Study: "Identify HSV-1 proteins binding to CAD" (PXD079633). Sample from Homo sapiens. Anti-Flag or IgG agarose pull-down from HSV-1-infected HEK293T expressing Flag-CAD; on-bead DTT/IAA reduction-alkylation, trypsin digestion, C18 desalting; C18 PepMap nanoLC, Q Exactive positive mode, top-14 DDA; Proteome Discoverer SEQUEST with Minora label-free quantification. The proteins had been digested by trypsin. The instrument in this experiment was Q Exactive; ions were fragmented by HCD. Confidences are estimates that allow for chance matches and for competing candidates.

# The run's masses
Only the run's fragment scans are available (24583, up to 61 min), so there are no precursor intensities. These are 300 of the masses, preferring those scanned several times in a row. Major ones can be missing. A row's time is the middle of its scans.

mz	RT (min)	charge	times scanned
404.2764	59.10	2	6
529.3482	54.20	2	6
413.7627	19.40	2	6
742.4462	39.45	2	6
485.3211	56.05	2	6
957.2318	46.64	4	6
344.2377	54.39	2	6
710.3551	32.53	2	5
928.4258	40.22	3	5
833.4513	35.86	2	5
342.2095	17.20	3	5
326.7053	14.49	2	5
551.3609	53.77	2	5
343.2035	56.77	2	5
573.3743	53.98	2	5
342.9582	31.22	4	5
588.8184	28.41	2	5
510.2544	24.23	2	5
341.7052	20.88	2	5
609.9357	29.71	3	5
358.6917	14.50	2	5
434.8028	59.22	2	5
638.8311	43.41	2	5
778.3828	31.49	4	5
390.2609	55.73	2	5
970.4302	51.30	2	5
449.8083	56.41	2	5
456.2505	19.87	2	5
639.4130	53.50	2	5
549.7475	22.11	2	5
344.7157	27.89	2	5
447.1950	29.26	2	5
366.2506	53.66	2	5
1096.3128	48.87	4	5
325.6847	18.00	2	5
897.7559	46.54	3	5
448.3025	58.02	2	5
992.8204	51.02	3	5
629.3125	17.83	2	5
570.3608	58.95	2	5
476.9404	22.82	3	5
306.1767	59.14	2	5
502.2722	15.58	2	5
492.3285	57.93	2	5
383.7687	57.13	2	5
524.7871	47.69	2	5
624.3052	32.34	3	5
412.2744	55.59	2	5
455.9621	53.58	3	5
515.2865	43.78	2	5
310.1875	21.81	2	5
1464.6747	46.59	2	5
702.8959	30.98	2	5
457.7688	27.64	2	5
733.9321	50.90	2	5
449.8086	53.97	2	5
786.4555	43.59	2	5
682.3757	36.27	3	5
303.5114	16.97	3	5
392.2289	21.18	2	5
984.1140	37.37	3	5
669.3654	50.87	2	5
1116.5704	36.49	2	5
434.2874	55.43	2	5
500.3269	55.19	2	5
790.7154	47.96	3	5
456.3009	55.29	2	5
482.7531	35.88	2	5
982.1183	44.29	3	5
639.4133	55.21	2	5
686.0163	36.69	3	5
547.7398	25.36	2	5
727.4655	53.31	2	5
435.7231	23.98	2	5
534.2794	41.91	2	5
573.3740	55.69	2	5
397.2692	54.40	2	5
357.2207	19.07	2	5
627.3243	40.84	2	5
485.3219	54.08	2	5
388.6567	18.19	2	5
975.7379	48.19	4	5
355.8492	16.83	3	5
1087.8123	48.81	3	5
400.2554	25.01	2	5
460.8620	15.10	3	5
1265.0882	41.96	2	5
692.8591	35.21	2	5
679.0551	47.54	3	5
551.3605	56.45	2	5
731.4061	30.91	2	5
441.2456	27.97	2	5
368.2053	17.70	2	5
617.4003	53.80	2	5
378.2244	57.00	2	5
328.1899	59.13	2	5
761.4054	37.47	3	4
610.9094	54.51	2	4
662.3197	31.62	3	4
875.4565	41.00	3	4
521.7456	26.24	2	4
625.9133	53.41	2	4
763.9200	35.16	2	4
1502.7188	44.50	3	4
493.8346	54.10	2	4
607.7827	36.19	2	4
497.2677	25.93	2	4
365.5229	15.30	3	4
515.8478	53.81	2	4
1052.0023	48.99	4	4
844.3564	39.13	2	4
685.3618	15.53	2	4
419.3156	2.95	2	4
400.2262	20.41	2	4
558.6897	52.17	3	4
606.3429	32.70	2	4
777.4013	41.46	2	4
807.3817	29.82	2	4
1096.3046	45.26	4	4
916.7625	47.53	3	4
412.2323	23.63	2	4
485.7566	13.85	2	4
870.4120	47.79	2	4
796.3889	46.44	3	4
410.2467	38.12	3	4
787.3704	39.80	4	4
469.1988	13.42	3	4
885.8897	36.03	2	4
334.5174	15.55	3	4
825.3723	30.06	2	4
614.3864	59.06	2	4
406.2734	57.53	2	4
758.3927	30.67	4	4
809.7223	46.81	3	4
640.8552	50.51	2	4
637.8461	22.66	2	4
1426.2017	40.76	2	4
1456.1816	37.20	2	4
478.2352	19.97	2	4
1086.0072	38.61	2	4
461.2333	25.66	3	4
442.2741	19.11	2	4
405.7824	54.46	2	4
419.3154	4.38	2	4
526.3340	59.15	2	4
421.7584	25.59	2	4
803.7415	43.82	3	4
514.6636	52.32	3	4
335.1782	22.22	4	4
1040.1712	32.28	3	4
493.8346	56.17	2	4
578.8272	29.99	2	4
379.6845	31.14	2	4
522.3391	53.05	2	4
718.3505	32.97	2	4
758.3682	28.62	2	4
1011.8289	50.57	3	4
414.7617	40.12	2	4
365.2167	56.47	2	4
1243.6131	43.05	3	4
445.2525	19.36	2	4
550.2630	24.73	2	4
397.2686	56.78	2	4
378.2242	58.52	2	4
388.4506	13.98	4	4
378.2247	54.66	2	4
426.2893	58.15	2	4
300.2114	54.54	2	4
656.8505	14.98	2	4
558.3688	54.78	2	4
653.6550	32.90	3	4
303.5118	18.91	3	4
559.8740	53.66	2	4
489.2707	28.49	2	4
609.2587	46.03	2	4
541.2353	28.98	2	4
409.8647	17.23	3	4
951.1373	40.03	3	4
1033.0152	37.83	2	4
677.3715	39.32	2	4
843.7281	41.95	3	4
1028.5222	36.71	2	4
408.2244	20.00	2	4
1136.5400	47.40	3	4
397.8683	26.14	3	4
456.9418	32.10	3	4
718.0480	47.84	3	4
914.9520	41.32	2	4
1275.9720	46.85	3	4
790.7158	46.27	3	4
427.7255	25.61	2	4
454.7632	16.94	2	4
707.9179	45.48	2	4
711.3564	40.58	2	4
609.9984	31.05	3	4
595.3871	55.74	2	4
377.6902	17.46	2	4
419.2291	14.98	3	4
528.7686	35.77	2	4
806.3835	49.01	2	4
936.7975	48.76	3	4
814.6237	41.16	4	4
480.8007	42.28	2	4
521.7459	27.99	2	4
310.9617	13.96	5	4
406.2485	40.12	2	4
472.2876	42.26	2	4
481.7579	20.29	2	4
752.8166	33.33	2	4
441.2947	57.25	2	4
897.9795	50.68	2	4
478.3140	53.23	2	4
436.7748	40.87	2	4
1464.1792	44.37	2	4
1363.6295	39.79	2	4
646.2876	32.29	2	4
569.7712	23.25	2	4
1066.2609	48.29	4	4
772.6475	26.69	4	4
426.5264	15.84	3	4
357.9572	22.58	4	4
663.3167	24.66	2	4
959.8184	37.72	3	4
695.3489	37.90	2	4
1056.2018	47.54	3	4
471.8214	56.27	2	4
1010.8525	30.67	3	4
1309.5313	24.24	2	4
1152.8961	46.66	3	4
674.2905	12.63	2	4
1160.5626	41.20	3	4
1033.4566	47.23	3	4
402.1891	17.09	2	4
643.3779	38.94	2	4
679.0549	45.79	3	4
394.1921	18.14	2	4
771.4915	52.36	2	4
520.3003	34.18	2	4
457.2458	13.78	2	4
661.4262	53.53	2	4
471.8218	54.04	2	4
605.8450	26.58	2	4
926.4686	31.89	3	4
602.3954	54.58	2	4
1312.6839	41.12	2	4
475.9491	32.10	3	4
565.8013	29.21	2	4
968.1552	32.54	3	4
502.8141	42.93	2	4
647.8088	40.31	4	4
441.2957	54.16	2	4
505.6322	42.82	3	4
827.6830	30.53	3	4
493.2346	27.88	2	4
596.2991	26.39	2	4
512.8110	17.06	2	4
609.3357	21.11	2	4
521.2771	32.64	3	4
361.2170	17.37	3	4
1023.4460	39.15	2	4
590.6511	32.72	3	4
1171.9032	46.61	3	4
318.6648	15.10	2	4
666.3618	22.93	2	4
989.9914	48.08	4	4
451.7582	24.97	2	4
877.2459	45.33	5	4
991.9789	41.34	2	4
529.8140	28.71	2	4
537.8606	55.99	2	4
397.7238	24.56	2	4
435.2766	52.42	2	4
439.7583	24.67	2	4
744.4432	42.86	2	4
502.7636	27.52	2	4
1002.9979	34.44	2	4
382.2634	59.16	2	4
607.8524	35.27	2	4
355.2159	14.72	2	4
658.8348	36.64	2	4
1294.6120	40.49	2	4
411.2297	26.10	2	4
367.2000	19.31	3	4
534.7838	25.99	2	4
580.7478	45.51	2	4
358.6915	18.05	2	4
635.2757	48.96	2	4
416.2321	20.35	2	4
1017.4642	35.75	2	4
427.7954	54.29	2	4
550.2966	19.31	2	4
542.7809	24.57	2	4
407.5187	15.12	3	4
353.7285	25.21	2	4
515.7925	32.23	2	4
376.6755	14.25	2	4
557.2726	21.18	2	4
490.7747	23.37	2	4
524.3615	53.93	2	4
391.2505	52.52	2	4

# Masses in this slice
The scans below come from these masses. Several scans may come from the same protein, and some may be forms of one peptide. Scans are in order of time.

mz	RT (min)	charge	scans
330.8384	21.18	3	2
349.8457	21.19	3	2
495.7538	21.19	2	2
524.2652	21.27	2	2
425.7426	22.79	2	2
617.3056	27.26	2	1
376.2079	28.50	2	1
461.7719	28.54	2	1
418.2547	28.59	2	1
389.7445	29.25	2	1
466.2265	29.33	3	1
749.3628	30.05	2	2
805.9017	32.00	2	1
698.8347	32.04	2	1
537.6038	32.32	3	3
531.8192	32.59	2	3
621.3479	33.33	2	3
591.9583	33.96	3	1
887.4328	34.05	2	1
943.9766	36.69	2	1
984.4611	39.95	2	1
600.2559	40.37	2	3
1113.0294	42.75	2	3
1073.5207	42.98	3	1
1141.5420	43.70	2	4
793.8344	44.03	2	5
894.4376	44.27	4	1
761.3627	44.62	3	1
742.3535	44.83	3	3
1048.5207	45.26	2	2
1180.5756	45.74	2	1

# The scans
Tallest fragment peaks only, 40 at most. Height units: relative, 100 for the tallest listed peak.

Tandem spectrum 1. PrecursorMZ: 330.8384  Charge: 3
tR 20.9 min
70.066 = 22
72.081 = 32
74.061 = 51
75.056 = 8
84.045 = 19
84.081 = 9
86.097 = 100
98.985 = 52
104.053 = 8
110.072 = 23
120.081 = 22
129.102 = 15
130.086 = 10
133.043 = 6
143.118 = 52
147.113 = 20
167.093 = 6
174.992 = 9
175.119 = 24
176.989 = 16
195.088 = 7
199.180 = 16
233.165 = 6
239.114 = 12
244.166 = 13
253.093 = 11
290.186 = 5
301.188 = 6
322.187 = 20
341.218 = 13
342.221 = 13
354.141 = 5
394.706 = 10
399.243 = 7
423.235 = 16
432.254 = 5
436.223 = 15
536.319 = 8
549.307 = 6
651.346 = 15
Proposed peptide: TTHDLTFR
Estimated probability: 99%
Source protein: Multifunctional protein CAD (CAD, P27708)
Labelled peaks: a1 at 74.061, L/I immonium at 86.097, H immonium at 110.072, F immonium at 120.081, y1 at 175.119, int TH at 239.114, int HD at 253.093, y2 at 322.187, int THD at 354.141, y6(2+) at 394.706, y3 at 423.235, y7-H2O(2+) at 436.223, y4 at 536.319, y5 at 651.346

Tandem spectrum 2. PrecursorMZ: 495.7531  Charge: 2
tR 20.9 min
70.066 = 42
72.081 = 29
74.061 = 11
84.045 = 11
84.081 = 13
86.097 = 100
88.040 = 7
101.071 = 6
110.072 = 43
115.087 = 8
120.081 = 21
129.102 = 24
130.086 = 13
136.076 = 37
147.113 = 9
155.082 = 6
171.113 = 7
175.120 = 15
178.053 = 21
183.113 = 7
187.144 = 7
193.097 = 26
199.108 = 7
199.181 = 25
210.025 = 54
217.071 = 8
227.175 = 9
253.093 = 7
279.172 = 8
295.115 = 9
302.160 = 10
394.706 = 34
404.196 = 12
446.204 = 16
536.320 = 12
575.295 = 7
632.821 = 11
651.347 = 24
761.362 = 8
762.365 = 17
Same neutral mass as scan 1, in a different charge state and at about the same time. The peaks in common include that scan's y1, y4, y5 and y6(2+).
Proposed peptide: TTHDLTFR
Estimated probability: 80%
Could also be: another sequence or form, probability 20%
Source protein: Multifunctional protein CAD (CAD, P27708), if the peptide is right
Labelled peaks: a1 at 74.061, L/I immonium at 86.097, D immonium at 88.040, H immonium at 110.072, F immonium at 120.081, y1 at 175.120, y6(2+) at 394.706, y4 at 536.320, y5 at 651.347

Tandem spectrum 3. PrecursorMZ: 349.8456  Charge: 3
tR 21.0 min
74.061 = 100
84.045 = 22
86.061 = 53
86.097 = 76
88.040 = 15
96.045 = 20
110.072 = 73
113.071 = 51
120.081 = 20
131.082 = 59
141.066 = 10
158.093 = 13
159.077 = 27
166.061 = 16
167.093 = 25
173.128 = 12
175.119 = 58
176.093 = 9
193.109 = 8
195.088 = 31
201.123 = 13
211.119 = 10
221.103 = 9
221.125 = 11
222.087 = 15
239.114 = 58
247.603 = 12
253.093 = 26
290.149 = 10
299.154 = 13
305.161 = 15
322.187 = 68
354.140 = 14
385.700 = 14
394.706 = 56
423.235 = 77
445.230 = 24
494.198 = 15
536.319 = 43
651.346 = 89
Against scan 1, the neutral mass is about 57.02 Da heavier. Shared peaks include that scan's y1, y2, y3, y4, y5 and y6(2+).
Proposed peptide: GTTHDLTFR
Estimated probability: 99%
Source protein: Multifunctional protein CAD (CAD, P27708)
Labelled peaks: T immonium at 74.061, L/I immonium at 86.097, D immonium at 88.040, H immonium at 110.072, F immonium at 120.081, a2 at 131.082, b2-H2O at 141.066, y1-NH3 at 158.093, b2 at 159.077, y1 at 175.119, int TH-CO at 211.119, int TH-H2O at 221.103, int TH at 239.114, b5-H2O(2+) at 247.603, int HD at 253.093, y2-NH3 at 305.161, y2 at 322.187, int THD at 354.140, y6-H2O(2+) at 385.700, y6(2+) at 394.706, y3 at 423.235, y7(2+) at 445.230, b5-H2O at 494.198, y4 at 536.319, y5 at 651.346

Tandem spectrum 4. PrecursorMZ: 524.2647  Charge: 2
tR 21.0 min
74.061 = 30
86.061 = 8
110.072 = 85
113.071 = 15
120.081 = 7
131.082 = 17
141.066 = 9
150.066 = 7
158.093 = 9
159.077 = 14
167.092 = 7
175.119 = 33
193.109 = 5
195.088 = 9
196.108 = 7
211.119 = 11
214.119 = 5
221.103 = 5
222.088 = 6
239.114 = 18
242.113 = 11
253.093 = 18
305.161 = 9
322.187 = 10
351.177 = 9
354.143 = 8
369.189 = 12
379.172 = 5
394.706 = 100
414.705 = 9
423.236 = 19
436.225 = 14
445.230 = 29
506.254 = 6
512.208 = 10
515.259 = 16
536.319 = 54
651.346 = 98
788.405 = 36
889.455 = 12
The same neutral mass as scan 3, at another charge and at about the same time. The peaks in common include scan 3's b2, y1, y2, y3, y4, y5, y6(2+) and y7(2+).
Proposed peptide: GTTHDLTFR
Estimated probability: 99%
Source protein: Multifunctional protein CAD (CAD, P27708)
Labelled peaks: T immonium at 74.061, H immonium at 110.072, F immonium at 120.081, a2 at 131.082, b2-H2O at 141.066, y1-NH3 at 158.093, b2 at 159.077, y1 at 175.119, int TH-CO at 211.119, int TH-H2O at 221.103, int TH at 239.114, b3-H2O at 242.113, int HD at 253.093, y2-NH3 at 305.161, y2 at 322.187, int THD at 354.143, b4-H2O at 379.172, y6(2+) at 394.706, y3 at 423.236, y7-H2O(2+) at 436.225, y7(2+) at 445.230, b5 at 512.208, precursor-H2O(2+) at 515.259, y4 at 536.319, y5 at 651.346, y6 at 788.405, y7 at 889.455

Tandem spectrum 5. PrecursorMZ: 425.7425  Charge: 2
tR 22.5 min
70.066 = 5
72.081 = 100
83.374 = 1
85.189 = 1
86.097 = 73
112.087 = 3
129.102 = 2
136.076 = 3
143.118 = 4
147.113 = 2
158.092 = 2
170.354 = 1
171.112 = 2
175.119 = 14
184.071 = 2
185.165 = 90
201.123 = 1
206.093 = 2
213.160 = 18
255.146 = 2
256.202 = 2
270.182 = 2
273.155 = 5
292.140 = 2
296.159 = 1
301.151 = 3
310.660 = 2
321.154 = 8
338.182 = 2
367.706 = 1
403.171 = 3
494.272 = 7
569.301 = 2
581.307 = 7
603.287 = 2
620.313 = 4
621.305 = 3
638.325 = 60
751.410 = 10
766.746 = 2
Proposed peptide: VLGSGVYR
Estimated probability: 99%
Source protein: Multifunctional protein CAD (CAD, P27708)
Labelled peaks: V immonium at 72.081, L/I immonium at 86.097, R-NH3 immonium at 112.087, Y immonium at 136.076, int LG-CO at 143.118, y1-NH3 at 158.092, int LG at 171.112, y1 at 175.119, a2 at 185.165, b2 at 213.160, b3 at 270.182, int GSGV at 301.151, y6-H2O(2+) at 310.660, y2-NH3 at 321.154, y2 at 338.182, y4 at 494.272, y5 at 581.307, y6-H2O at 620.313, y6-NH3 at 621.305, y6 at 638.325, y7 at 751.410

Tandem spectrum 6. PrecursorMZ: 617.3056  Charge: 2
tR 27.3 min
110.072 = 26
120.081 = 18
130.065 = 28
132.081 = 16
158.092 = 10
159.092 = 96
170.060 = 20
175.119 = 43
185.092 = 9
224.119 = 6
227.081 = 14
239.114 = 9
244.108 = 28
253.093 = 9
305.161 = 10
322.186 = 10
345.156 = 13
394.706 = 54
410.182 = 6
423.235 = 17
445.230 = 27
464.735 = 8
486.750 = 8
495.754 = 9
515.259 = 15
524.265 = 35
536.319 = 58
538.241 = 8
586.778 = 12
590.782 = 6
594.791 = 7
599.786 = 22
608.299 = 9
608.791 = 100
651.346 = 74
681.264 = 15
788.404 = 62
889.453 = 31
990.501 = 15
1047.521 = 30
Compared with scan 3, this peptide measures about 186.08 Da heavier. Shared peaks include scan 3's y1, y2, y3, y4, y5, y6(2+) and y7(2+). Moved by the same mass: that scan's b2 to 345.156 (b3 here).
Proposed peptide: WGTTHDLTFR
Estimated probability: 99%
Source protein: Multifunctional protein CAD (CAD, P27708)
Labelled peaks: H immonium at 110.072, F immonium at 120.081, y1-NH3 at 158.092, W immonium at 159.092, y1 at 175.119, int TH at 239.114, b2 at 244.108, int HD at 253.093, y2-NH3 at 305.161, y2 at 322.186, b3 at 345.156, y6(2+) at 394.706, y3 at 423.235, y7(2+) at 445.230, y8-H2O(2+) at 486.750, y8(2+) at 495.754, y9-H2O(2+) at 515.259, y9(2+) at 524.265, y4 at 536.319, precursor-H2O(2+) at 608.299, precursor-NH3(2+) at 608.791, y5 at 651.346, y6 at 788.404, y7 at 889.453, y8 at 990.501, y9 at 1047.521

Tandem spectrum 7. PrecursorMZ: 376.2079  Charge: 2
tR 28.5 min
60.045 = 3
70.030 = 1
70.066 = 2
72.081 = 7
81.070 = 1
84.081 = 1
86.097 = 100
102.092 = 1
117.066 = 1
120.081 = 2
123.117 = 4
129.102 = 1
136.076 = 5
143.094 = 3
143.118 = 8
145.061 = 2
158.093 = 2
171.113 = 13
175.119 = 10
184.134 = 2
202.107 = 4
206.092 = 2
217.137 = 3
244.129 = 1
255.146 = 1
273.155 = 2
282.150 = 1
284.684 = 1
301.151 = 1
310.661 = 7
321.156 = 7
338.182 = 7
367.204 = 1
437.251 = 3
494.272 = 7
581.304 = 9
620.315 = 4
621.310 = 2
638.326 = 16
Relative to scan 5, this peptide measures about 99.07 Da lighter. The peaks in common include that scan's y1, y2, y4, y5 and y6. Moved by the same mass: that scan's b3 to 171.113 (b2 here).
Proposed peptide: LGSGVYR
Estimated probability: 99%
Source protein: Multifunctional protein CAD (CAD, P27708)
Labelled peaks: S immonium at 60.045, V immonium at 72.081, L/I immonium at 86.097, int GS-CO at 117.066, Y immonium at 136.076, a2 at 143.118, int GS at 145.061, y1-NH3 at 158.093, b2 at 171.113, y1 at 175.119, int SGV at 244.129, y5-H2O(2+) at 282.150, int GSGV at 301.151, y6-H2O(2+) at 310.661, y2-NH3 at 321.156, y2 at 338.182, precursor-H2O(2+) at 367.204, y3 at 437.251, y4 at 494.272, y5 at 581.304, y6-H2O at 620.315, y6 at 638.326

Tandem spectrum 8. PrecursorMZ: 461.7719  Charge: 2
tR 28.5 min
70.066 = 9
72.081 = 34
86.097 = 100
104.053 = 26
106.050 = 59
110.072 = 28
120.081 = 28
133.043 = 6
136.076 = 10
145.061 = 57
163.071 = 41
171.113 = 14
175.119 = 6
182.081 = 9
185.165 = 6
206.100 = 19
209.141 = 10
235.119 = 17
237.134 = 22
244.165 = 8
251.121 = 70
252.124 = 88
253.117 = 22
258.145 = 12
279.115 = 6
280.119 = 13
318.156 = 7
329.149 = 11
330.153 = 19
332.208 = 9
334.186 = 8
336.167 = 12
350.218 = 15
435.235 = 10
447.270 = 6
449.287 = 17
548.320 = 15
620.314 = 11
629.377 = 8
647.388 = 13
Proposed peptide: TPHVLVLGS
Estimated probability: 99%
Source protein: Multifunctional protein CAD (CAD, P27708)
Labelled peaks: P immonium at 70.066, V immonium at 72.081, L/I immonium at 86.097, y1 at 106.050, H immonium at 110.072, y2-H2O at 145.061, y2 at 163.071, a2 at 171.113, int HV-CO at 209.141, int PH at 235.119, int HV at 237.134, y3-H2O at 258.145, b3-H2O at 318.156, int PHV at 334.186, b3 at 336.167, int HVL at 350.218, b4 at 435.235, int PHVL at 447.270, int HVLV at 449.287, b5 at 548.320, b6-H2O at 629.377, b6 at 647.388

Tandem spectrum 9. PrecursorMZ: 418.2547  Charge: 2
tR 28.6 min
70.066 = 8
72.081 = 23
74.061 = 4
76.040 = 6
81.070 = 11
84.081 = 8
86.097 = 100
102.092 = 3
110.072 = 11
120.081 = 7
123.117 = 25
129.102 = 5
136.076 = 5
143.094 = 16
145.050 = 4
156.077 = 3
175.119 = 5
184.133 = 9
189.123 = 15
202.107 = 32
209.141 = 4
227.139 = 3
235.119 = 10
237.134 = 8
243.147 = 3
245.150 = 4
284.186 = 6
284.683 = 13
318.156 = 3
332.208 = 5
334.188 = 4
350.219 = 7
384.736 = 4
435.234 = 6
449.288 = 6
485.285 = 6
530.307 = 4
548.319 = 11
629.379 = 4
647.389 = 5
Relative to scan 8, the neutral mass is about 87.03 Da lighter. Recurring here: scan 8's b4, b5 and b6. Moved by the same mass: that scan's y2 to 76.040 (y1 here).
Proposed peptide: TPHVLVLG
Estimated probability: 98%
Source protein: Multifunctional protein CAD (CAD, P27708)
Labelled peaks: P immonium at 70.066, V immonium at 72.081, a1 at 74.061, y1 at 76.040, L/I immonium at 86.097, H immonium at 110.072, y2 at 189.123, int HV-CO at 209.141, int PH at 235.119, int HV at 237.134, b3-H2O at 318.156, int PHV at 334.188, int HVL at 350.219, b4 at 435.234, int HVLV at 449.288, b5-H2O at 530.307, b5 at 548.319, b6-H2O at 629.379, b6 at 647.389

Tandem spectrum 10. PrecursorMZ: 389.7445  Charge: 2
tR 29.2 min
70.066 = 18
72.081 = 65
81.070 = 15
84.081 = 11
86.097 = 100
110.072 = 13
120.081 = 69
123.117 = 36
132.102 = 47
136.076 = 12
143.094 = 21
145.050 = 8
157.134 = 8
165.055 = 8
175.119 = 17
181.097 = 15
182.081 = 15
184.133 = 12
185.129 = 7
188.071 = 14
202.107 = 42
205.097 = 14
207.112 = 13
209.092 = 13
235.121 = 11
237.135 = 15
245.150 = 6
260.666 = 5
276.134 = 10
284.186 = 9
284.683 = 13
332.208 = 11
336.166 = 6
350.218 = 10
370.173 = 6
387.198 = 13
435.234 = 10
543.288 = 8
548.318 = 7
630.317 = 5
Compared with scan 9, this peptide measures about 57.02 Da lighter. Shared peaks include that scan's b4 and b5. Moved by the same mass: scan 9's y2 to 132.102 (y1 here).
Proposed peptide: TPHVLVL
Estimated probability: 50%
Could also be: another sequence or form, probability 50%
Source protein: Multifunctional protein CAD (CAD, P27708), if the peptide is right
Labelled peaks: P immonium at 70.066, V immonium at 72.081, L/I immonium at 86.097, H immonium at 110.072, y1 at 132.102, b2-H2O at 181.097, b3 at 336.166, int HVL at 350.218, b4 at 435.234, b5 at 548.318

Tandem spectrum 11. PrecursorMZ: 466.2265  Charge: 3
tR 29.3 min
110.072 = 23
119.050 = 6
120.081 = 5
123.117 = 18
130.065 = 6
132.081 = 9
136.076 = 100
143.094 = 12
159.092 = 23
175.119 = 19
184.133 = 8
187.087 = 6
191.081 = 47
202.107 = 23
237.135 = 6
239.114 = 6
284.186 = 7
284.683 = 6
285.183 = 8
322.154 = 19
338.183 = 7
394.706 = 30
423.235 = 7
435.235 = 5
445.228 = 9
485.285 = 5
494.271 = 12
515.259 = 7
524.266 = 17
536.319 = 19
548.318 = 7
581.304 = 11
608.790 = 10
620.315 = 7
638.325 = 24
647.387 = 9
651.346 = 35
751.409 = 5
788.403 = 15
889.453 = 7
Compared with scan 6, this peptide measures about 163.06 Da heavier. The peaks in common include that scan's y3, y4, y5, y6, y6(2+), y7, y7(2+) and y9(2+).
Proposed peptide: YWGTTHDLTFR
Estimated probability: 99%
Source protein: Multifunctional protein CAD (CAD, P27708)
Labelled peaks: H immonium at 110.072, F immonium at 120.081, Y immonium at 136.076, W immonium at 159.092, y1 at 175.119, int TH at 239.114, a2 at 322.154, y6(2+) at 394.706, y3 at 423.235, y7(2+) at 445.228, y9-H2O(2+) at 515.259, y9(2+) at 524.266, y4 at 536.319, y10-NH3(2+) at 608.790, y5 at 651.346, y6 at 788.403, y7 at 889.453

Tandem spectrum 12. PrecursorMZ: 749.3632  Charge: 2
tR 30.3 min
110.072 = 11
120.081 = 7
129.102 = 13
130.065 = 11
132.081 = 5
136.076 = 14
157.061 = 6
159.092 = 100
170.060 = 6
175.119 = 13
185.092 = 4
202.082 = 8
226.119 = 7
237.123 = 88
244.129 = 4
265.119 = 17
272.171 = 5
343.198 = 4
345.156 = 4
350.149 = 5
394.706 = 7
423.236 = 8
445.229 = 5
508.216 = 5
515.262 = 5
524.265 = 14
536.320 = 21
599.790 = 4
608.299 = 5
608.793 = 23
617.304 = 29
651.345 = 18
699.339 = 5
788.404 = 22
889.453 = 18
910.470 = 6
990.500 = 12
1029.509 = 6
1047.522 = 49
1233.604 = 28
Compared with scan 11, the neutral mass is about 101.05 Da heavier. Shared peaks include scan 11's y3, y4, y5, y6, y6(2+), y7, y7(2+) and y9(2+).
Proposed peptide: TYWGTTHDLTFR
Estimated probability: 99%
Source protein: Multifunctional protein CAD (CAD, P27708)
Labelled peaks: H immonium at 110.072, F immonium at 120.081, Y immonium at 136.076, W immonium at 159.092, y1 at 175.119, a2 at 237.123, b2 at 265.119, int WGT at 345.156, int YW at 350.149, y6(2+) at 394.706, y3 at 423.236, y7(2+) at 445.229, b4 at 508.216, y9-H2O(2+) at 515.262, y9(2+) at 524.265, y4 at 536.320, y10-H2O(2+) at 608.299, y10-NH3(2+) at 608.793, y10(2+) at 617.304, y5 at 651.345, y6 at 788.404, y7 at 889.453, y8 at 990.500, y9-H2O at 1029.509, y9 at 1047.522, y10 at 1233.604

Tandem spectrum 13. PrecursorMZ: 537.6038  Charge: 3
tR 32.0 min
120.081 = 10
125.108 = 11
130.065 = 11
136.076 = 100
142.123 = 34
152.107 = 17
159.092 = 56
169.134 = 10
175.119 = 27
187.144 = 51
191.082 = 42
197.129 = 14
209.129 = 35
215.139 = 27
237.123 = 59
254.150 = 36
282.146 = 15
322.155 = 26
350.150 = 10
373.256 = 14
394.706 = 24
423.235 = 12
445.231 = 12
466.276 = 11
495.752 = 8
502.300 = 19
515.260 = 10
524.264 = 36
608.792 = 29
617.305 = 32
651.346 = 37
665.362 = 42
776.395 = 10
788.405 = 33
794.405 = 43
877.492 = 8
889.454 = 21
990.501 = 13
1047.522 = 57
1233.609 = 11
Against scan 12, this peptide measures about 113.08 Da heavier. The peaks in common include scan 12's y6(2+), y7, y7(2+), y8, y9, y9(2+), y10 and y10(2+).
Proposed peptide: LTYWGTTHDLTFR
Estimated probability: 99%
Source protein: Multifunctional protein CAD (CAD, P27708)
Labelled peaks: F immonium at 120.081, Y immonium at 136.076, W immonium at 159.092, y1 at 175.119, a2 at 187.144, b2-H2O at 197.129, b2 at 215.139, int YW-CO at 322.155, int YW at 350.150, y6(2+) at 394.706, y3 at 423.235, y7(2+) at 445.231, y8(2+) at 495.752, y9-H2O(2+) at 515.260, y9(2+) at 524.264, y10-NH3(2+) at 608.792, y10(2+) at 617.305, y5 at 651.346, y6 at 788.405, y7 at 889.454, y8 at 990.501, y9 at 1047.522, y10 at 1233.609

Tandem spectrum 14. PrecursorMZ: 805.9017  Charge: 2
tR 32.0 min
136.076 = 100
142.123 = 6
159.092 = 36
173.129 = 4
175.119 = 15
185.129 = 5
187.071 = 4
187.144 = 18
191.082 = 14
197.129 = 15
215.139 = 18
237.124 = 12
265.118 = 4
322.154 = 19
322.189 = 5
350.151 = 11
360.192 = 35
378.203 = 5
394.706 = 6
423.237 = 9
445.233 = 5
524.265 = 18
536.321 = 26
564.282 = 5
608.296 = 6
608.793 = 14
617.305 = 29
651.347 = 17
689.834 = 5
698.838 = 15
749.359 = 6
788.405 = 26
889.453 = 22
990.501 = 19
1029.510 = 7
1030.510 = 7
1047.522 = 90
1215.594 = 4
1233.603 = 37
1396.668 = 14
The same neutral mass as scan 13, at another charge and at about the same time. The peaks in common include that scan's y6(2+), y7, y7(2+), y8, y9, y9(2+), y10 and y10(2+).
Proposed peptide: LTYWGTTHDLTFR
Estimated probability: 99%
Source protein: Multifunctional protein CAD (CAD, P27708)
Labelled peaks: Y immonium at 136.076, W immonium at 159.092, y1 at 175.119, a2 at 187.144, b2-H2O at 197.129, b2 at 215.139, int TY-CO at 237.124, int TY at 265.118, int YW-CO at 322.154, y2 at 322.189, int YW at 350.151, b3-H2O at 360.192, b3 at 378.203, y6(2+) at 394.706, y3 at 423.237, y7(2+) at 445.233, y9(2+) at 524.265, y4 at 536.321, b4 at 564.282, y10-H2O(2+) at 608.296, y10-NH3(2+) at 608.793, y10(2+) at 617.305, y5 at 651.347, y11-H2O(2+) at 689.834, y11(2+) at 698.838, y12(2+) at 749.359, y6 at 788.405, y7 at 889.453, y8 at 990.501, y9-H2O at 1029.510, y9-H2O isotope at 1030.510, y9 at 1047.522, y10-H2O at 1215.594, y10 at 1233.603, y11 at 1396.668

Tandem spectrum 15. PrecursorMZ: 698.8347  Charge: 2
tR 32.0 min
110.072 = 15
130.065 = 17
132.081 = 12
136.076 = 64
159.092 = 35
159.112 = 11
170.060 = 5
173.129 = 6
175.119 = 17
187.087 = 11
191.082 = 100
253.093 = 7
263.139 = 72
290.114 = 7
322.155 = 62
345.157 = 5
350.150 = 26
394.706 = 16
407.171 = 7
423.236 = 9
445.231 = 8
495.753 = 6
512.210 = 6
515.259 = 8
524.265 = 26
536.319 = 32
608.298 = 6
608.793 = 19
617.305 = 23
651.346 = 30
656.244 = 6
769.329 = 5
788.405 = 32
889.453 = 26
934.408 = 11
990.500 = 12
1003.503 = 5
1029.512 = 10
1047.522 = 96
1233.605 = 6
The same neutral mass as scan 11, at another charge, but 3 min later. The peaks in common include scan 11's y3, y4, y5, y6, y6(2+), y7, y7(2+) and y9(2+).
Proposed peptide: YWGTTHDLTFR
Estimated probability: 99%
Source protein: Multifunctional protein CAD (CAD, P27708)
Labelled peaks: H immonium at 110.072, Y immonium at 136.076, W immonium at 159.092, y1 at 175.119, int HD at 253.093, a2 at 322.155, int WGT at 345.157, b2 at 350.150, y6(2+) at 394.706, b3 at 407.171, y3 at 423.236, y7(2+) at 445.231, y8(2+) at 495.753, y9-H2O(2+) at 515.259, y9(2+) at 524.265, y4 at 536.319, y10-H2O(2+) at 608.298, y10-NH3(2+) at 608.793, y10(2+) at 617.305, y5 at 651.346, y6 at 788.405, y7 at 889.453, y8 at 990.500, y9-H2O at 1029.512, y9 at 1047.522, y10 at 1233.605

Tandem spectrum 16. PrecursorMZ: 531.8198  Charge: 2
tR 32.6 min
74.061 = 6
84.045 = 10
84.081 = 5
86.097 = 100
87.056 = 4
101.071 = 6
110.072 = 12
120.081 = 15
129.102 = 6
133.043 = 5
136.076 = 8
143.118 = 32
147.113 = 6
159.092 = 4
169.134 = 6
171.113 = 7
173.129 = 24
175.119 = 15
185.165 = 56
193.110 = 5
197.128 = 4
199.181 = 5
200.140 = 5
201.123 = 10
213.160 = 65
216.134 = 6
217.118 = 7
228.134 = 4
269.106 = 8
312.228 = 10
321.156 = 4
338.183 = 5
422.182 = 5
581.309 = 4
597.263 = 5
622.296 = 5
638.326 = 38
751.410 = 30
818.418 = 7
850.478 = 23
Compared with scan 5, this peptide measures about 212.15 Da heavier. The peaks in common include that scan's b2, y1, y2, y5, y6 and y7.
Proposed peptide: VLVLGSGVYR
Estimated probability: 99%
Source protein: Multifunctional protein CAD (CAD, P27708)
Labelled peaks: L/I immonium at 86.097, Y immonium at 136.076, int LG-CO at 143.118, int LG at 171.113, y1 at 175.119, a2 at 185.165, b2 at 213.160, b3 at 312.228, y2-NH3 at 321.156, y2 at 338.183, y5 at 581.309, y6 at 638.326, y7 at 751.410, y8 at 850.478

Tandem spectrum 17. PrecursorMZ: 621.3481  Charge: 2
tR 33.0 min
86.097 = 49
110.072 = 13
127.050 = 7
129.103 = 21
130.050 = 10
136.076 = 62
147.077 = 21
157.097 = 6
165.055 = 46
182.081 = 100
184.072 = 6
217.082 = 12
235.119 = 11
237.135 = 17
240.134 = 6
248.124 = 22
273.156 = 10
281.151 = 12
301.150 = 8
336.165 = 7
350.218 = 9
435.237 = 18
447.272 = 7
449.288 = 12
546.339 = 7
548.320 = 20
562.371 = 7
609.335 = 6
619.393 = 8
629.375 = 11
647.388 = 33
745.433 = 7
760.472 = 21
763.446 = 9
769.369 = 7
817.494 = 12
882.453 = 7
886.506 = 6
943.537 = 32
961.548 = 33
Relative to scan 8, the neutral mass is about 319.15 Da heavier. The peaks in common include scan 8's b3, b4, b5 and b6.
Proposed peptide: TPHVLVLGSGVY
Estimated probability: 99%
Source protein: Multifunctional protein CAD (CAD, P27708)
Labelled peaks: L/I immonium at 86.097, H immonium at 110.072, int GV-CO at 129.103, Y immonium at 136.076, int GV at 157.097, y1 at 182.081, int PH at 235.119, int HV at 237.135, y2 at 281.151, int GSGV at 301.150, b3 at 336.165, int HVL at 350.218, b4 at 435.237, int PHVL at 447.272, int HVLV at 449.288, int PHVLV at 546.339, b5 at 548.320, a6 at 619.393, b6-H2O at 629.375, b6 at 647.388, b7 at 760.472, b8 at 817.494, b10-H2O at 943.537, b10 at 961.548

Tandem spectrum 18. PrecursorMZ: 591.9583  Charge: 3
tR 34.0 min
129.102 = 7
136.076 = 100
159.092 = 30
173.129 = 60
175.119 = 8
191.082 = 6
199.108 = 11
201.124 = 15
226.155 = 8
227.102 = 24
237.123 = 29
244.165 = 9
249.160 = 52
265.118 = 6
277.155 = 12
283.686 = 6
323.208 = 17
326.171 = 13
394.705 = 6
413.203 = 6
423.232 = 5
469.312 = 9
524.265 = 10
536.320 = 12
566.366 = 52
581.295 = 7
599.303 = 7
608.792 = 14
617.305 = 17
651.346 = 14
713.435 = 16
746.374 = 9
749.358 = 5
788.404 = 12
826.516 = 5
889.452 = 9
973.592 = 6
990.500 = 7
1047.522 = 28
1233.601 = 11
Compared with scan 13, this peptide measures about 163.06 Da heavier. Recurring here: scan 13's y6, y6(2+), y7, y8, y9, y9(2+), y10 and y10(2+).
Proposed peptide: YLTYWGTTHDLTFR
Estimated probability: 99%
Source protein: Multifunctional protein CAD (CAD, P27708)
Labelled peaks: Y immonium at 136.076, W immonium at 159.092, y1 at 175.119, int TY-CO at 237.123, a2 at 249.160, int TY at 265.118, b2 at 277.155, y6(2+) at 394.705, y3 at 423.232, y9(2+) at 524.265, y4 at 536.320, y10-NH3(2+) at 608.792, y10(2+) at 617.305, y5 at 651.346, y12(2+) at 749.358, y6 at 788.404, y7 at 889.452, y8 at 990.500, y9 at 1047.522, y10 at 1233.601

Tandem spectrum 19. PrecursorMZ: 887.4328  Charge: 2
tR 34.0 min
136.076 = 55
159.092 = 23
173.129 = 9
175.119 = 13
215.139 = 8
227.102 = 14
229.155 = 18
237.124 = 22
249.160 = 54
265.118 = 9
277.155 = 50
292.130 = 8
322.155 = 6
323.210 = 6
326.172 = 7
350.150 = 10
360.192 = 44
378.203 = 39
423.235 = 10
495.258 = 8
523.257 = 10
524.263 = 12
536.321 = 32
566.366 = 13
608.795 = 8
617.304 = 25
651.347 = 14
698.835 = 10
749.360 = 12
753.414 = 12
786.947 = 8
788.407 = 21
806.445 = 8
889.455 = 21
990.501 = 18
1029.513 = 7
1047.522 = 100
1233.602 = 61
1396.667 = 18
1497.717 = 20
The same neutral mass as scan 18, at another charge and at about the same time. Recurring here: that scan's y6, y7, y8, y9, y9(2+), y10, y10(2+) and y12(2+).
Proposed peptide: YLTYWGTTHDLTFR
Estimated probability: 99%
Source protein: Multifunctional protein CAD (CAD, P27708)
Labelled peaks: Y immonium at 136.076, W immonium at 159.092, y1 at 175.119, int LT at 215.139, int TY-CO at 237.124, a2 at 249.160, int TY at 265.118, b2 at 277.155, int YW-CO at 322.155, int YW at 350.150, b3-H2O at 360.192, b3 at 378.203, y3 at 423.235, b4-H2O at 523.257, y9(2+) at 524.263, y4 at 536.321, y10-NH3(2+) at 608.795, y10(2+) at 617.304, y5 at 651.347, y11(2+) at 698.835, y12(2+) at 749.360, y6 at 788.407, y7 at 889.455, y8 at 990.501, y9-H2O at 1029.513, y9 at 1047.522, y10 at 1233.602, y11 at 1396.667, y12 at 1497.717

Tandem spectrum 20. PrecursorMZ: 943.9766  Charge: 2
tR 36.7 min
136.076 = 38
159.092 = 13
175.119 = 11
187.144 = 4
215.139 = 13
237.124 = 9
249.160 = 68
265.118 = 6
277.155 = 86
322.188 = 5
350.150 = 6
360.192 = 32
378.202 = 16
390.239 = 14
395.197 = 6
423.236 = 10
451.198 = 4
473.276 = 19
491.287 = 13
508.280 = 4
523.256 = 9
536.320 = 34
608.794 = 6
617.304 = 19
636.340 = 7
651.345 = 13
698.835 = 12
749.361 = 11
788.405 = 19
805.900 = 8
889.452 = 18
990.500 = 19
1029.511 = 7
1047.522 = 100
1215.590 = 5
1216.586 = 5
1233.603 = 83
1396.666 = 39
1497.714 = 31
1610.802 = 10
Against scan 18, the neutral mass is about 113.09 Da heavier. Recurring here: scan 18's y5, y6, y7, y8, y9, y10, y10(2+) and y12(2+). Shifted by that mass: that scan's b2 to 390.239 (b3 here).
Proposed peptide: LYLTYWGTTHDLTFR
Estimated probability: 99%
Source protein: Multifunctional protein CAD (CAD, P27708)
Labelled peaks: Y immonium at 136.076, W immonium at 159.092, y1 at 175.119, int LT-CO at 187.144, int LT at 215.139, int TY-CO at 237.124, a2 at 249.160, int TY at 265.118, b2 at 277.155, y2 at 322.188, int YW at 350.150, int YLT-H2O at 360.192, int YLT at 378.202, b3 at 390.239, y3 at 423.236, int TYW at 451.198, b4-H2O at 473.276, b4 at 491.287, y4 at 536.320, y10-NH3(2+) at 608.794, y10(2+) at 617.304, b5-H2O at 636.340, y5 at 651.345, y11(2+) at 698.835, y12(2+) at 749.361, y6 at 788.405, y13(2+) at 805.900, y7 at 889.452, y8 at 990.500, y9-H2O at 1029.511, y9 at 1047.522, y10-H2O at 1215.590, y10-NH3 at 1216.586, y10 at 1233.603, y11 at 1396.666, y12 at 1497.714, y13 at 1610.802

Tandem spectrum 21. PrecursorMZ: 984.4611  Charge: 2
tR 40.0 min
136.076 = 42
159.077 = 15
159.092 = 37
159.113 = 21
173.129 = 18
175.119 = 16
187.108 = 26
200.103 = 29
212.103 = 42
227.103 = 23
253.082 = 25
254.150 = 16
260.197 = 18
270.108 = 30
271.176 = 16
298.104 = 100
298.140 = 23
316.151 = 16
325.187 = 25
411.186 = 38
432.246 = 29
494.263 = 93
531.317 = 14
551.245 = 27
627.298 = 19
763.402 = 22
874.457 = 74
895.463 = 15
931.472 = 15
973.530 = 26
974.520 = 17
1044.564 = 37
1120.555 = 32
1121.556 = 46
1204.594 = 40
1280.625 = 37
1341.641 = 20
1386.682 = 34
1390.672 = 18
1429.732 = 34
Proposed peptide: SVEFDWC[+57.0215]AVGC[+57.0215]IQQLR
Estimated probability: 99%
Source protein: Multifunctional protein CAD (CAD, P27708)
Labelled peaks: W immonium at 159.092, a2 at 159.113, y1 at 175.119, b2 at 187.108, y2-NH3 at 271.176, b3-H2O at 298.140, b3 at 316.151, y7 at 874.457, y8 at 973.530, y9 at 1044.564, y10 at 1204.594, y11 at 1390.672

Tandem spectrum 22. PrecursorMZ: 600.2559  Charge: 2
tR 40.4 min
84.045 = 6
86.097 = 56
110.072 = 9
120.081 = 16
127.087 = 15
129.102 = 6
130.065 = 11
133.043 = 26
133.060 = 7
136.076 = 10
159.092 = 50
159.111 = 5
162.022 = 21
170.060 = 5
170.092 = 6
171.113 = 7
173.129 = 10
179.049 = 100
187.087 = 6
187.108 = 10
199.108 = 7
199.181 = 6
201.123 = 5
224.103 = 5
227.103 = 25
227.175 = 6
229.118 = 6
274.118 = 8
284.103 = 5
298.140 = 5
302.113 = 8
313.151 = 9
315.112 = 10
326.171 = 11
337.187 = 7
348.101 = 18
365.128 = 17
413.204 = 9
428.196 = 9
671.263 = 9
Proposed peptide: IGSSVEFDWC[+57.0215]
Estimated probability: 60%
Could also be: another sequence or form, probability 40%
Source protein: Multifunctional protein CAD (CAD, P27708) (or a close relative), if the peptide is right
Labelled peaks: E-H2O immonium at 84.045, L/I immonium at 86.097, F immonium at 120.081, C(cam) immonium at 133.043, W immonium at 159.092, int SV-CO at 159.111, b2 at 171.113, y1 at 179.049, int SV at 187.108, int VE-CO at 201.123, int VE at 229.118, int DW-CO at 274.118, int DW at 302.113, y2 at 365.128

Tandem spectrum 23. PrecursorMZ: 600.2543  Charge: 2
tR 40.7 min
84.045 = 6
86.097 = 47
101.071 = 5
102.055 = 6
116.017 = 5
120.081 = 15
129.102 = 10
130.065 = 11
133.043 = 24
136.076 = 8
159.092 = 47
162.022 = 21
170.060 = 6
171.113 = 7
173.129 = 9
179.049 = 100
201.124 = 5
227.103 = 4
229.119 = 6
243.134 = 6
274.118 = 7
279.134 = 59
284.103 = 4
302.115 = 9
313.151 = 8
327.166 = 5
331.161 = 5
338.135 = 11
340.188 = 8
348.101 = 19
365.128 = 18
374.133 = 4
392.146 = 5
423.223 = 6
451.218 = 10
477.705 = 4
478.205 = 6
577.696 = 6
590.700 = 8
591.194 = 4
Proposed peptide: IGSSVEFDWC[+57.0215]
Estimated probability: 65%
Could also be: another sequence or form, probability 35%
Source protein: Multifunctional protein CAD (CAD, P27708) (or a close relative), if the peptide is right
Labelled peaks: E-H2O immonium at 84.045, L/I immonium at 86.097, E immonium at 102.055, F immonium at 120.081, C(cam) immonium at 133.043, W immonium at 159.092, b2 at 171.113, y1 at 179.049, int VE-CO at 201.124, int VE at 229.119, int DW-CO at 274.118, int DW at 302.115, b4-H2O at 327.166, int GSSV at 331.161, y2 at 365.128, int EFD-H2O at 374.133, int EFD at 392.146

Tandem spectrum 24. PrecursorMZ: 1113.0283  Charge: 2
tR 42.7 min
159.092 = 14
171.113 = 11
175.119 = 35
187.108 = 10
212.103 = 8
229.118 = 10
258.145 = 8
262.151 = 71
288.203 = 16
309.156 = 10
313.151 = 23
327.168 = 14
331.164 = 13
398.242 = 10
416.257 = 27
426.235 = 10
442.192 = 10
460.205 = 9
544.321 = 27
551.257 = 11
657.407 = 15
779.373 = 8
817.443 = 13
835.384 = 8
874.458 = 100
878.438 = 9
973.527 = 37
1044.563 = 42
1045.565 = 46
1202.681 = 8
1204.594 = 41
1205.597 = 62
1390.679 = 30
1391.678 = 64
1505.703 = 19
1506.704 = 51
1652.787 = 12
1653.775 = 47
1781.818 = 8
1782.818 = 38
Relative to scan 21, the neutral mass is about 257.13 Da heavier. The peaks in common include that scan's y1, y7, y8, y9, y10 and y11.
Proposed peptide: IGSSVEFDWC[+57.0215]AVGC[+57.0215]IQQLR
Estimated probability: 99%
Source protein: Multifunctional protein CAD (CAD, P27708)
Labelled peaks: W immonium at 159.092, b2 at 171.113, y1 at 175.119, int SV at 187.108, int VE at 229.118, b3 at 258.145, y2 at 288.203, b4-H2O at 327.168, int GSSV at 331.164, y3 at 416.257, b5-H2O at 426.235, y4 at 544.321, y5 at 657.407, y6 at 817.443, b8 at 835.384, y7 at 874.458, y8 at 973.527, y9 at 1044.563, y9 isotope at 1045.565, y10 at 1204.594, y11 at 1390.679, y12 at 1505.703, y14 at 1781.818

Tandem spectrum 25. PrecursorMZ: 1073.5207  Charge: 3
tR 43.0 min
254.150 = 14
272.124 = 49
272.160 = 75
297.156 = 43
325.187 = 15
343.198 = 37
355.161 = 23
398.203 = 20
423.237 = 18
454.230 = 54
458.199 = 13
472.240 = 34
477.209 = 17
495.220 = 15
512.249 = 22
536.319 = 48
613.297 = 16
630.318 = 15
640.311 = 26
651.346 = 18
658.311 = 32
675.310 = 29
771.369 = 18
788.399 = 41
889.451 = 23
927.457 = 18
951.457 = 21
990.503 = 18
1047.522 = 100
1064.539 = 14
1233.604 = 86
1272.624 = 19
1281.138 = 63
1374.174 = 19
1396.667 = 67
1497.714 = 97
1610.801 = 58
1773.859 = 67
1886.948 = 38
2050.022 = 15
Against scan 20, this peptide measures about 1331.60 Da heavier. Recurring here: scan 20's y6, y7, y8, y9, y10, y11, y12 and y13.
Proposed peptide: TVAAEWPAQTNYLYLTYWGTTHDLTFR
Estimated probability: 99%
Source protein: Multifunctional protein CAD (CAD, P27708)
Labelled peaks: b3-H2O at 254.150, int AAE at 272.124, b3 at 272.160, int PAQ at 297.156, b4-H2O at 325.187, b4 at 343.198, int PAQT at 398.203, y3 at 423.237, b5-H2O at 454.230, b5 at 472.240, int PAQTN at 512.249, y4 at 536.319, b6-H2O at 640.311, y5 at 651.346, int PAQTNY at 675.310, y6-NH3 at 771.369, y6 at 788.399, y7 at 889.451, y8 at 990.503, y9 at 1047.522, y10 at 1233.604, y21-NH3(2+) at 1272.624, y21(2+) at 1281.138, y22(2+) at 1374.174, y11 at 1396.667, y12 at 1497.714, y13 at 1610.801, y14 at 1773.859, y15 at 1886.948, y16 at 2050.022

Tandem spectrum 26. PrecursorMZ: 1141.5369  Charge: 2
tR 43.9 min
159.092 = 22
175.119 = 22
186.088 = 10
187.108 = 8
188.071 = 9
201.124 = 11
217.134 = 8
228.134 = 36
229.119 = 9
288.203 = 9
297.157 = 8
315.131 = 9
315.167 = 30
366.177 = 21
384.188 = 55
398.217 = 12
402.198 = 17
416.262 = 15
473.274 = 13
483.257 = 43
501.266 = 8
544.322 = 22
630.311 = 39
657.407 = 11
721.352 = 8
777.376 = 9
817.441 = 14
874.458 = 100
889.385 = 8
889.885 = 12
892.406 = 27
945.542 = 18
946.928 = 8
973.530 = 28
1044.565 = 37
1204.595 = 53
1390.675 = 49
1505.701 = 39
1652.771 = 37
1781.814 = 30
Relative to scan 24, the neutral mass is about 57.02 Da heavier. Recurring here: scan 24's y6, y7, y8, y9, y10, y11, y12 and y14. Moved by the same mass: scan 24's b2 to 228.134, b3 to 315.167, b8 to 892.406.
Proposed peptide: [+57.0215]-IGSSVEFDWC[+57.0215]AVGC[+57.0215]IQQLR
Estimated probability: 75%
Could also be: another sequence or form, probability 25%
Source protein: Multifunctional protein CAD (CAD, P27708), if the peptide is right
Labelled peaks: W immonium at 159.092, y1 at 175.119, int SV at 187.108, int VE-CO at 201.124, b2 at 228.134, int VE at 229.119, y2 at 288.203, b3-H2O at 297.157, b3 at 315.167, b4-H2O at 384.188, b4 at 402.198, y3 at 416.262, a5 at 473.274, b5-H2O at 483.257, b5 at 501.266, y4 at 544.322, b6 at 630.311, y5 at 657.407, b7 at 777.376, y6 at 817.441, y7 at 874.458, b8 at 892.406, y8 at 973.530, y9 at 1044.565, y10 at 1204.595, y11 at 1390.675, y12 at 1505.701, y13 at 1652.771, y14 at 1781.814

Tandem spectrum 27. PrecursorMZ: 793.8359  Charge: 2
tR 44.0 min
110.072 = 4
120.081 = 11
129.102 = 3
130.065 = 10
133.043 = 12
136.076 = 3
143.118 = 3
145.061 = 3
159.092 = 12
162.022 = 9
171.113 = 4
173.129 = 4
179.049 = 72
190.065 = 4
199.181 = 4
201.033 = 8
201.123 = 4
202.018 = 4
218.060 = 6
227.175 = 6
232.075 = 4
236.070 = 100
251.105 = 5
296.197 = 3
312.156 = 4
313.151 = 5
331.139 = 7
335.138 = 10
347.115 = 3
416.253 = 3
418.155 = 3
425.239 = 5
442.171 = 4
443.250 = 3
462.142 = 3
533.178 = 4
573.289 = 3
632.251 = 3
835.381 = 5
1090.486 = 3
Against scan 24, this peptide measures about 638.38 Da lighter. Recurring here: scan 24's b2 and b8. Shifted by that mass: that scan's y7 to 236.070 (y2 here), y8 to 335.138 (y3 here).
Proposed peptide: IGSSVEFDWC[+57.0215]AVGC[+57.0215]
Estimated probability: 90%
Source protein: Multifunctional protein CAD (CAD, P27708)
Labelled peaks: F immonium at 120.081, C(cam) immonium at 133.043, a2 at 143.118, int GS at 145.061, W immonium at 159.092, b2 at 171.113, y1 at 179.049, y2-H2O at 218.060, int C[+57.0215]A at 232.075, y2 at 236.070, y3 at 335.138, int WC[+57.0215] at 347.115, int WC[+57.0215]A at 418.155, int DWC[+57.0215] at 462.142, int DWC[+57.0215]A at 533.178, b6 at 573.289, b8 at 835.381

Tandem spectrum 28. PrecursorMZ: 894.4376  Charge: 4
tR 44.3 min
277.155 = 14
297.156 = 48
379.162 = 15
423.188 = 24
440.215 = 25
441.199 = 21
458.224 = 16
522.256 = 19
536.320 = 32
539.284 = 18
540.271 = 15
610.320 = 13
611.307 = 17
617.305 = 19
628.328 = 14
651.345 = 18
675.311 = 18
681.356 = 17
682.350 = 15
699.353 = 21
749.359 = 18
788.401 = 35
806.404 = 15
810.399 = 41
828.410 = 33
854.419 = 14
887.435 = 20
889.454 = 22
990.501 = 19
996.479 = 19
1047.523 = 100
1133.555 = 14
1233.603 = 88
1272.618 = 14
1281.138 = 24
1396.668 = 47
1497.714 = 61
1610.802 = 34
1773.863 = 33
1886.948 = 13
Against scan 25, this peptide measures about 356.18 Da heavier. Shared peaks include that scan's y9, y10, y11, y12, y13, y14, y15 and y21(2+). Shifted by that mass: that scan's b3 to 628.328 (b6 here), b5 to 828.410 (b8 here).
Proposed peptide: QIDTVAAEWPAQTNYLYLTYWGTTHDLTFR
Estimated probability: 99%
Source protein: Multifunctional protein CAD (CAD, P27708)
Labelled peaks: int YL at 277.155, y7(3+) at 297.156, int TNY at 379.162, b4-H2O at 440.215, b4-NH3 at 441.199, b4 at 458.224, y4 at 536.320, b5-H2O at 539.284, b5-NH3 at 540.271, b6-H2O at 610.320, b6-NH3 at 611.307, y10(2+) at 617.305, b6 at 628.328, y5 at 651.345, int PAQTNY at 675.311, b7-H2O at 681.356, y12(2+) at 749.359, y6 at 788.401, b8-H2O at 810.399, b8 at 828.410, y21(3+) at 854.419, y14(2+) at 887.435, y7 at 889.454, y8 at 990.501, b9-H2O at 996.479, y9 at 1047.523, y10 at 1233.603, y21-NH3(2+) at 1272.618, y21(2+) at 1281.138, y11 at 1396.668, y12 at 1497.714, y13 at 1610.802, y14 at 1773.863, y15 at 1886.948

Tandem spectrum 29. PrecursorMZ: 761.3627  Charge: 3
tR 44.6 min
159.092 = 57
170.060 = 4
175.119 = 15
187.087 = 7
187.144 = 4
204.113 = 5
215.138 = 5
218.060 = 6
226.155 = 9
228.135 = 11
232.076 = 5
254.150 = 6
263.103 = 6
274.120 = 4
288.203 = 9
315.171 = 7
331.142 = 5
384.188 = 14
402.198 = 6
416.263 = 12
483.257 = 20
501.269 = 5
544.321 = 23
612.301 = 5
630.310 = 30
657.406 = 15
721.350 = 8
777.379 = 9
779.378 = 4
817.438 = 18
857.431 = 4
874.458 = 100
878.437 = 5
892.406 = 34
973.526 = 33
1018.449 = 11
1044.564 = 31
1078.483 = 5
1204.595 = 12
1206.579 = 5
Compared with scan 24, the neutral mass is about 57.02 Da heavier. The peaks in common include that scan's y3, y4, y5, y6, y7, y8, y9 and y10. Shifted by that mass: that scan's b2 to 228.135, b3 to 315.171, b8 to 892.406.
Proposed peptide: [+57.0215]-IGSSVEFDWC[+57.0215]AVGC[+57.0215]IQQLR
Estimated probability: 70%
Could also be: another sequence or form, probability 30%
Source protein: Multifunctional protein CAD (CAD, P27708), if the peptide is right
Labelled peaks: W immonium at 159.092, y1 at 175.119, int GC[+57.0215] at 218.060, b2 at 228.135, int C[+57.0215]A at 232.076, int FD at 263.103, y2 at 288.203, b3 at 315.171, int C[+57.0215]AV at 331.142, b4-H2O at 384.188, b4 at 402.198, y3 at 416.263, b5-H2O at 483.257, b5 at 501.269, y4 at 544.321, b6-H2O at 612.301, b6 at 630.310, y5 at 657.406, b7 at 777.379, y6 at 817.438, y7-NH3 at 857.431, y7 at 874.458, b8 at 892.406, y8 at 973.526, y9 at 1044.564, b9 at 1078.483, y10 at 1204.595

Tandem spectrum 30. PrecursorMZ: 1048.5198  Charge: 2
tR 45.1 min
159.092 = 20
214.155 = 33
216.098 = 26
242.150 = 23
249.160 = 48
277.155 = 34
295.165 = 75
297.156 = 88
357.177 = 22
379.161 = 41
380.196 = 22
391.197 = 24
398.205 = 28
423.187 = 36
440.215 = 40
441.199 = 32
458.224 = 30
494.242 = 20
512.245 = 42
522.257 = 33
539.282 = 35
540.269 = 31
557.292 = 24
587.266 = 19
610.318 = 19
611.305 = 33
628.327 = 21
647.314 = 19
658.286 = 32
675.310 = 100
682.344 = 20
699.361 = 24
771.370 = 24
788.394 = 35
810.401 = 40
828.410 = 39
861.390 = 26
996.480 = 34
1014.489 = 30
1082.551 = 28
Relative to scan 28, the neutral mass is about 1478.70 Da lighter. Recurring here: that scan's b4, b6 and b8. Shifted by that mass: that scan's y14 to 295.165 (y2 here).
Proposed peptide: QIDTVAAEWPAQTNYLYL
Estimated probability: 99%
Source protein: Multifunctional protein CAD (CAD, P27708)
Labelled peaks: W immonium at 159.092, a2 at 214.155, int TN at 216.098, b2 at 242.150, y2-H2O at 277.155, y2 at 295.165, int PAQ at 297.156, b3 at 357.177, int TNY at 379.161, int NYL at 391.197, int PAQT at 398.205, b4-H2O at 440.215, b4-NH3 at 441.199, b4 at 458.224, int PAQTN at 512.245, b5-H2O at 539.282, b5-NH3 at 540.269, b5 at 557.292, b6-H2O at 610.318, b6-NH3 at 611.305, b6 at 628.327, int PAQTNY at 675.310, b7-NH3 at 682.344, b7 at 699.361, b8-H2O at 810.401, b8 at 828.410, b9-H2O at 996.480, b9 at 1014.489, y9 at 1082.551

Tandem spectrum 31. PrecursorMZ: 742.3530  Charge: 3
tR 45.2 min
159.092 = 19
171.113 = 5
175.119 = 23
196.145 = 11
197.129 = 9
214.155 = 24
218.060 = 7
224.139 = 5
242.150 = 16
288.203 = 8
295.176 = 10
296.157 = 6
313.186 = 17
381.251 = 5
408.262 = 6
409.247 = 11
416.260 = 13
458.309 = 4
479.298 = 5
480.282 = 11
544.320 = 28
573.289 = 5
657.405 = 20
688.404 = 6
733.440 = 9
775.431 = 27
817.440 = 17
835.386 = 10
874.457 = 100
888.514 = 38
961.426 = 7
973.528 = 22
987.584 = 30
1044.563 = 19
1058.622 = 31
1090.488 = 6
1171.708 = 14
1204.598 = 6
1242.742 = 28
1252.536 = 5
Same neutral mass as scan 24, in a different charge state, but 2 min later. The peaks in common include that scan's y3, y4, y5, y6, y7, y8, y9 and y10.
Proposed peptide: IGSSVEFDWC[+57.0215]AVGC[+57.0215]IQQLR
Estimated probability: 99%
Source protein: Multifunctional protein CAD (CAD, P27708)
Labelled peaks: W immonium at 159.092, b2 at 171.113, y1 at 175.119, int IQ-CO at 214.155, int GC[+57.0215] at 218.060, int IQ at 242.150, y2 at 288.203, y3 at 416.260, y4 at 544.320, b6 at 573.289, y5 at 657.405, y6 at 817.440, b8 at 835.386, y7 at 874.457, y8 at 973.528, y9 at 1044.563, y10 at 1204.598, b11 at 1252.536

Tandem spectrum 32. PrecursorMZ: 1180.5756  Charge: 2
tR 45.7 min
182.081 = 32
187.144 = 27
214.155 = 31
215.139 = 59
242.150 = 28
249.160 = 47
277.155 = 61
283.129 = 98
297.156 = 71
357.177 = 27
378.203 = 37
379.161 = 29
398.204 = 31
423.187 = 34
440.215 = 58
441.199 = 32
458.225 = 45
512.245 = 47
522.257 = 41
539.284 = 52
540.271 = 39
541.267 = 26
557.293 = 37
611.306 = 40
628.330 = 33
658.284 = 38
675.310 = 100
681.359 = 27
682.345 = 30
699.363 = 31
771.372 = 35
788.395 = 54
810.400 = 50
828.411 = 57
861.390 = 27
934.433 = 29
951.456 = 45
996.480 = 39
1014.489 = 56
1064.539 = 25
Relative to scan 30, this peptide measures about 264.11 Da heavier. Shared peaks include scan 30's b2, b3, b4, b5, b6, b7, b8 and b9.
Proposed peptide: QIDTVAAEWPAQTNYLYLTY
Estimated probability: 99%
Source protein: Multifunctional protein CAD (CAD, P27708)
Labelled peaks: y1 at 182.081, int LT-CO at 187.144, a2 at 214.155, int LT at 215.139, b2 at 242.150, int YL-CO at 249.160, int YL at 277.155, y2 at 283.129, int PAQ at 297.156, b3 at 357.177, y3-H2O at 378.203, int TNY at 379.161, int PAQT at 398.204, b4-H2O at 440.215, b4-NH3 at 441.199, b4 at 458.225, int PAQTN at 512.245, b5-H2O at 539.284, b5-NH3 at 540.271, y4-H2O at 541.267, b5 at 557.293, b6-NH3 at 611.306, b6 at 628.330, int PAQTNY at 675.310, b7-H2O at 681.359, b7-NH3 at 682.345, b7 at 699.363, b8-H2O at 810.400, b8 at 828.411, b9-H2O at 996.480, b9 at 1014.489

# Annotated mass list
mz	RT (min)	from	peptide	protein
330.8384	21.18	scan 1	TTHDLTFR	CAD
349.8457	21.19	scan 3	GTTHDLTFR	CAD
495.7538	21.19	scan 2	TTHDLTFR (uncertain)	CAD, if the peptide is right
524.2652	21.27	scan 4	GTTHDLTFR	CAD
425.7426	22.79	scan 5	VLGSGVYR	CAD
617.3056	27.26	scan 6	WGTTHDLTFR	CAD
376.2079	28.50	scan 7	LGSGVYR	CAD
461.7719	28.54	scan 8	TPHVLVLGS	CAD
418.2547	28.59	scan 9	TPHVLVLG	CAD
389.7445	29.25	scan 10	TPHVLVL (uncertain)	CAD, if the peptide is right
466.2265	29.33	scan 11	YWGTTHDLTFR	CAD
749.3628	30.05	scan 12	TYWGTTHDLTFR	CAD
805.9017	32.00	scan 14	LTYWGTTHDLTFR	CAD
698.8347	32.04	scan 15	YWGTTHDLTFR	CAD
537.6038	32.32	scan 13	LTYWGTTHDLTFR	CAD
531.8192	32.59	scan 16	VLVLGSGVYR	CAD
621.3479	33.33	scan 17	TPHVLVLGSGVY	CAD
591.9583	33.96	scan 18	YLTYWGTTHDLTFR	CAD
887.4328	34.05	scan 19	YLTYWGTTHDLTFR	CAD
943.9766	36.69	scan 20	LYLTYWGTTHDLTFR	CAD
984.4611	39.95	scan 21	SVEFDWC[+57.0215]AVGC[+57.0215]IQQLR	CAD
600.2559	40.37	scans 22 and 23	IGSSVEFDWC[+57.0215] (uncertain)	CAD (or a close relative), if the peptide is right
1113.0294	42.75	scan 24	IGSSVEFDWC[+57.0215]AVGC[+57.0215]IQQLR	CAD
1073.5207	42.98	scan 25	TVAAEWPAQTNYLYLTYWGTTHDLTFR	CAD
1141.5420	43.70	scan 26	[+57.0215]-IGSSVEFDWC[+57.0215]AVGC[+57.0215]IQQLR (uncertain)	CAD, if the peptide is right
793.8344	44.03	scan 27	IGSSVEFDWC[+57.0215]AVGC[+57.0215]	CAD
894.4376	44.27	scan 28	QIDTVAAEWPAQTNYLYLTYWGTTHDLTFR	CAD
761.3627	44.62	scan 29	[+57.0215]-IGSSVEFDWC[+57.0215]AVGC[+57.0215]IQQLR (uncertain)	CAD, if the peptide is right
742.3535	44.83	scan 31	IGSSVEFDWC[+57.0215]AVGC[+57.0215]IQQLR	CAD
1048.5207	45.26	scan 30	QIDTVAAEWPAQTNYLYL	CAD
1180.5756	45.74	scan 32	QIDTVAAEWPAQTNYLYLTY	CAD

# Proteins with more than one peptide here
- Scans 1, 3, 4, 5, 6, 7, 8, 9, 11, 12, 13, 14, 15, 16, 17, 18, 19, 20, 21, 24, 25, 27, 28, 30, 31 and 32: 21 peptides of Multifunctional protein CAD (CAD, P27708). These scans cover residues 902-963 of its 2225 residues. Scans 2, 10, 22, 23, 26 and 29 may belong here too.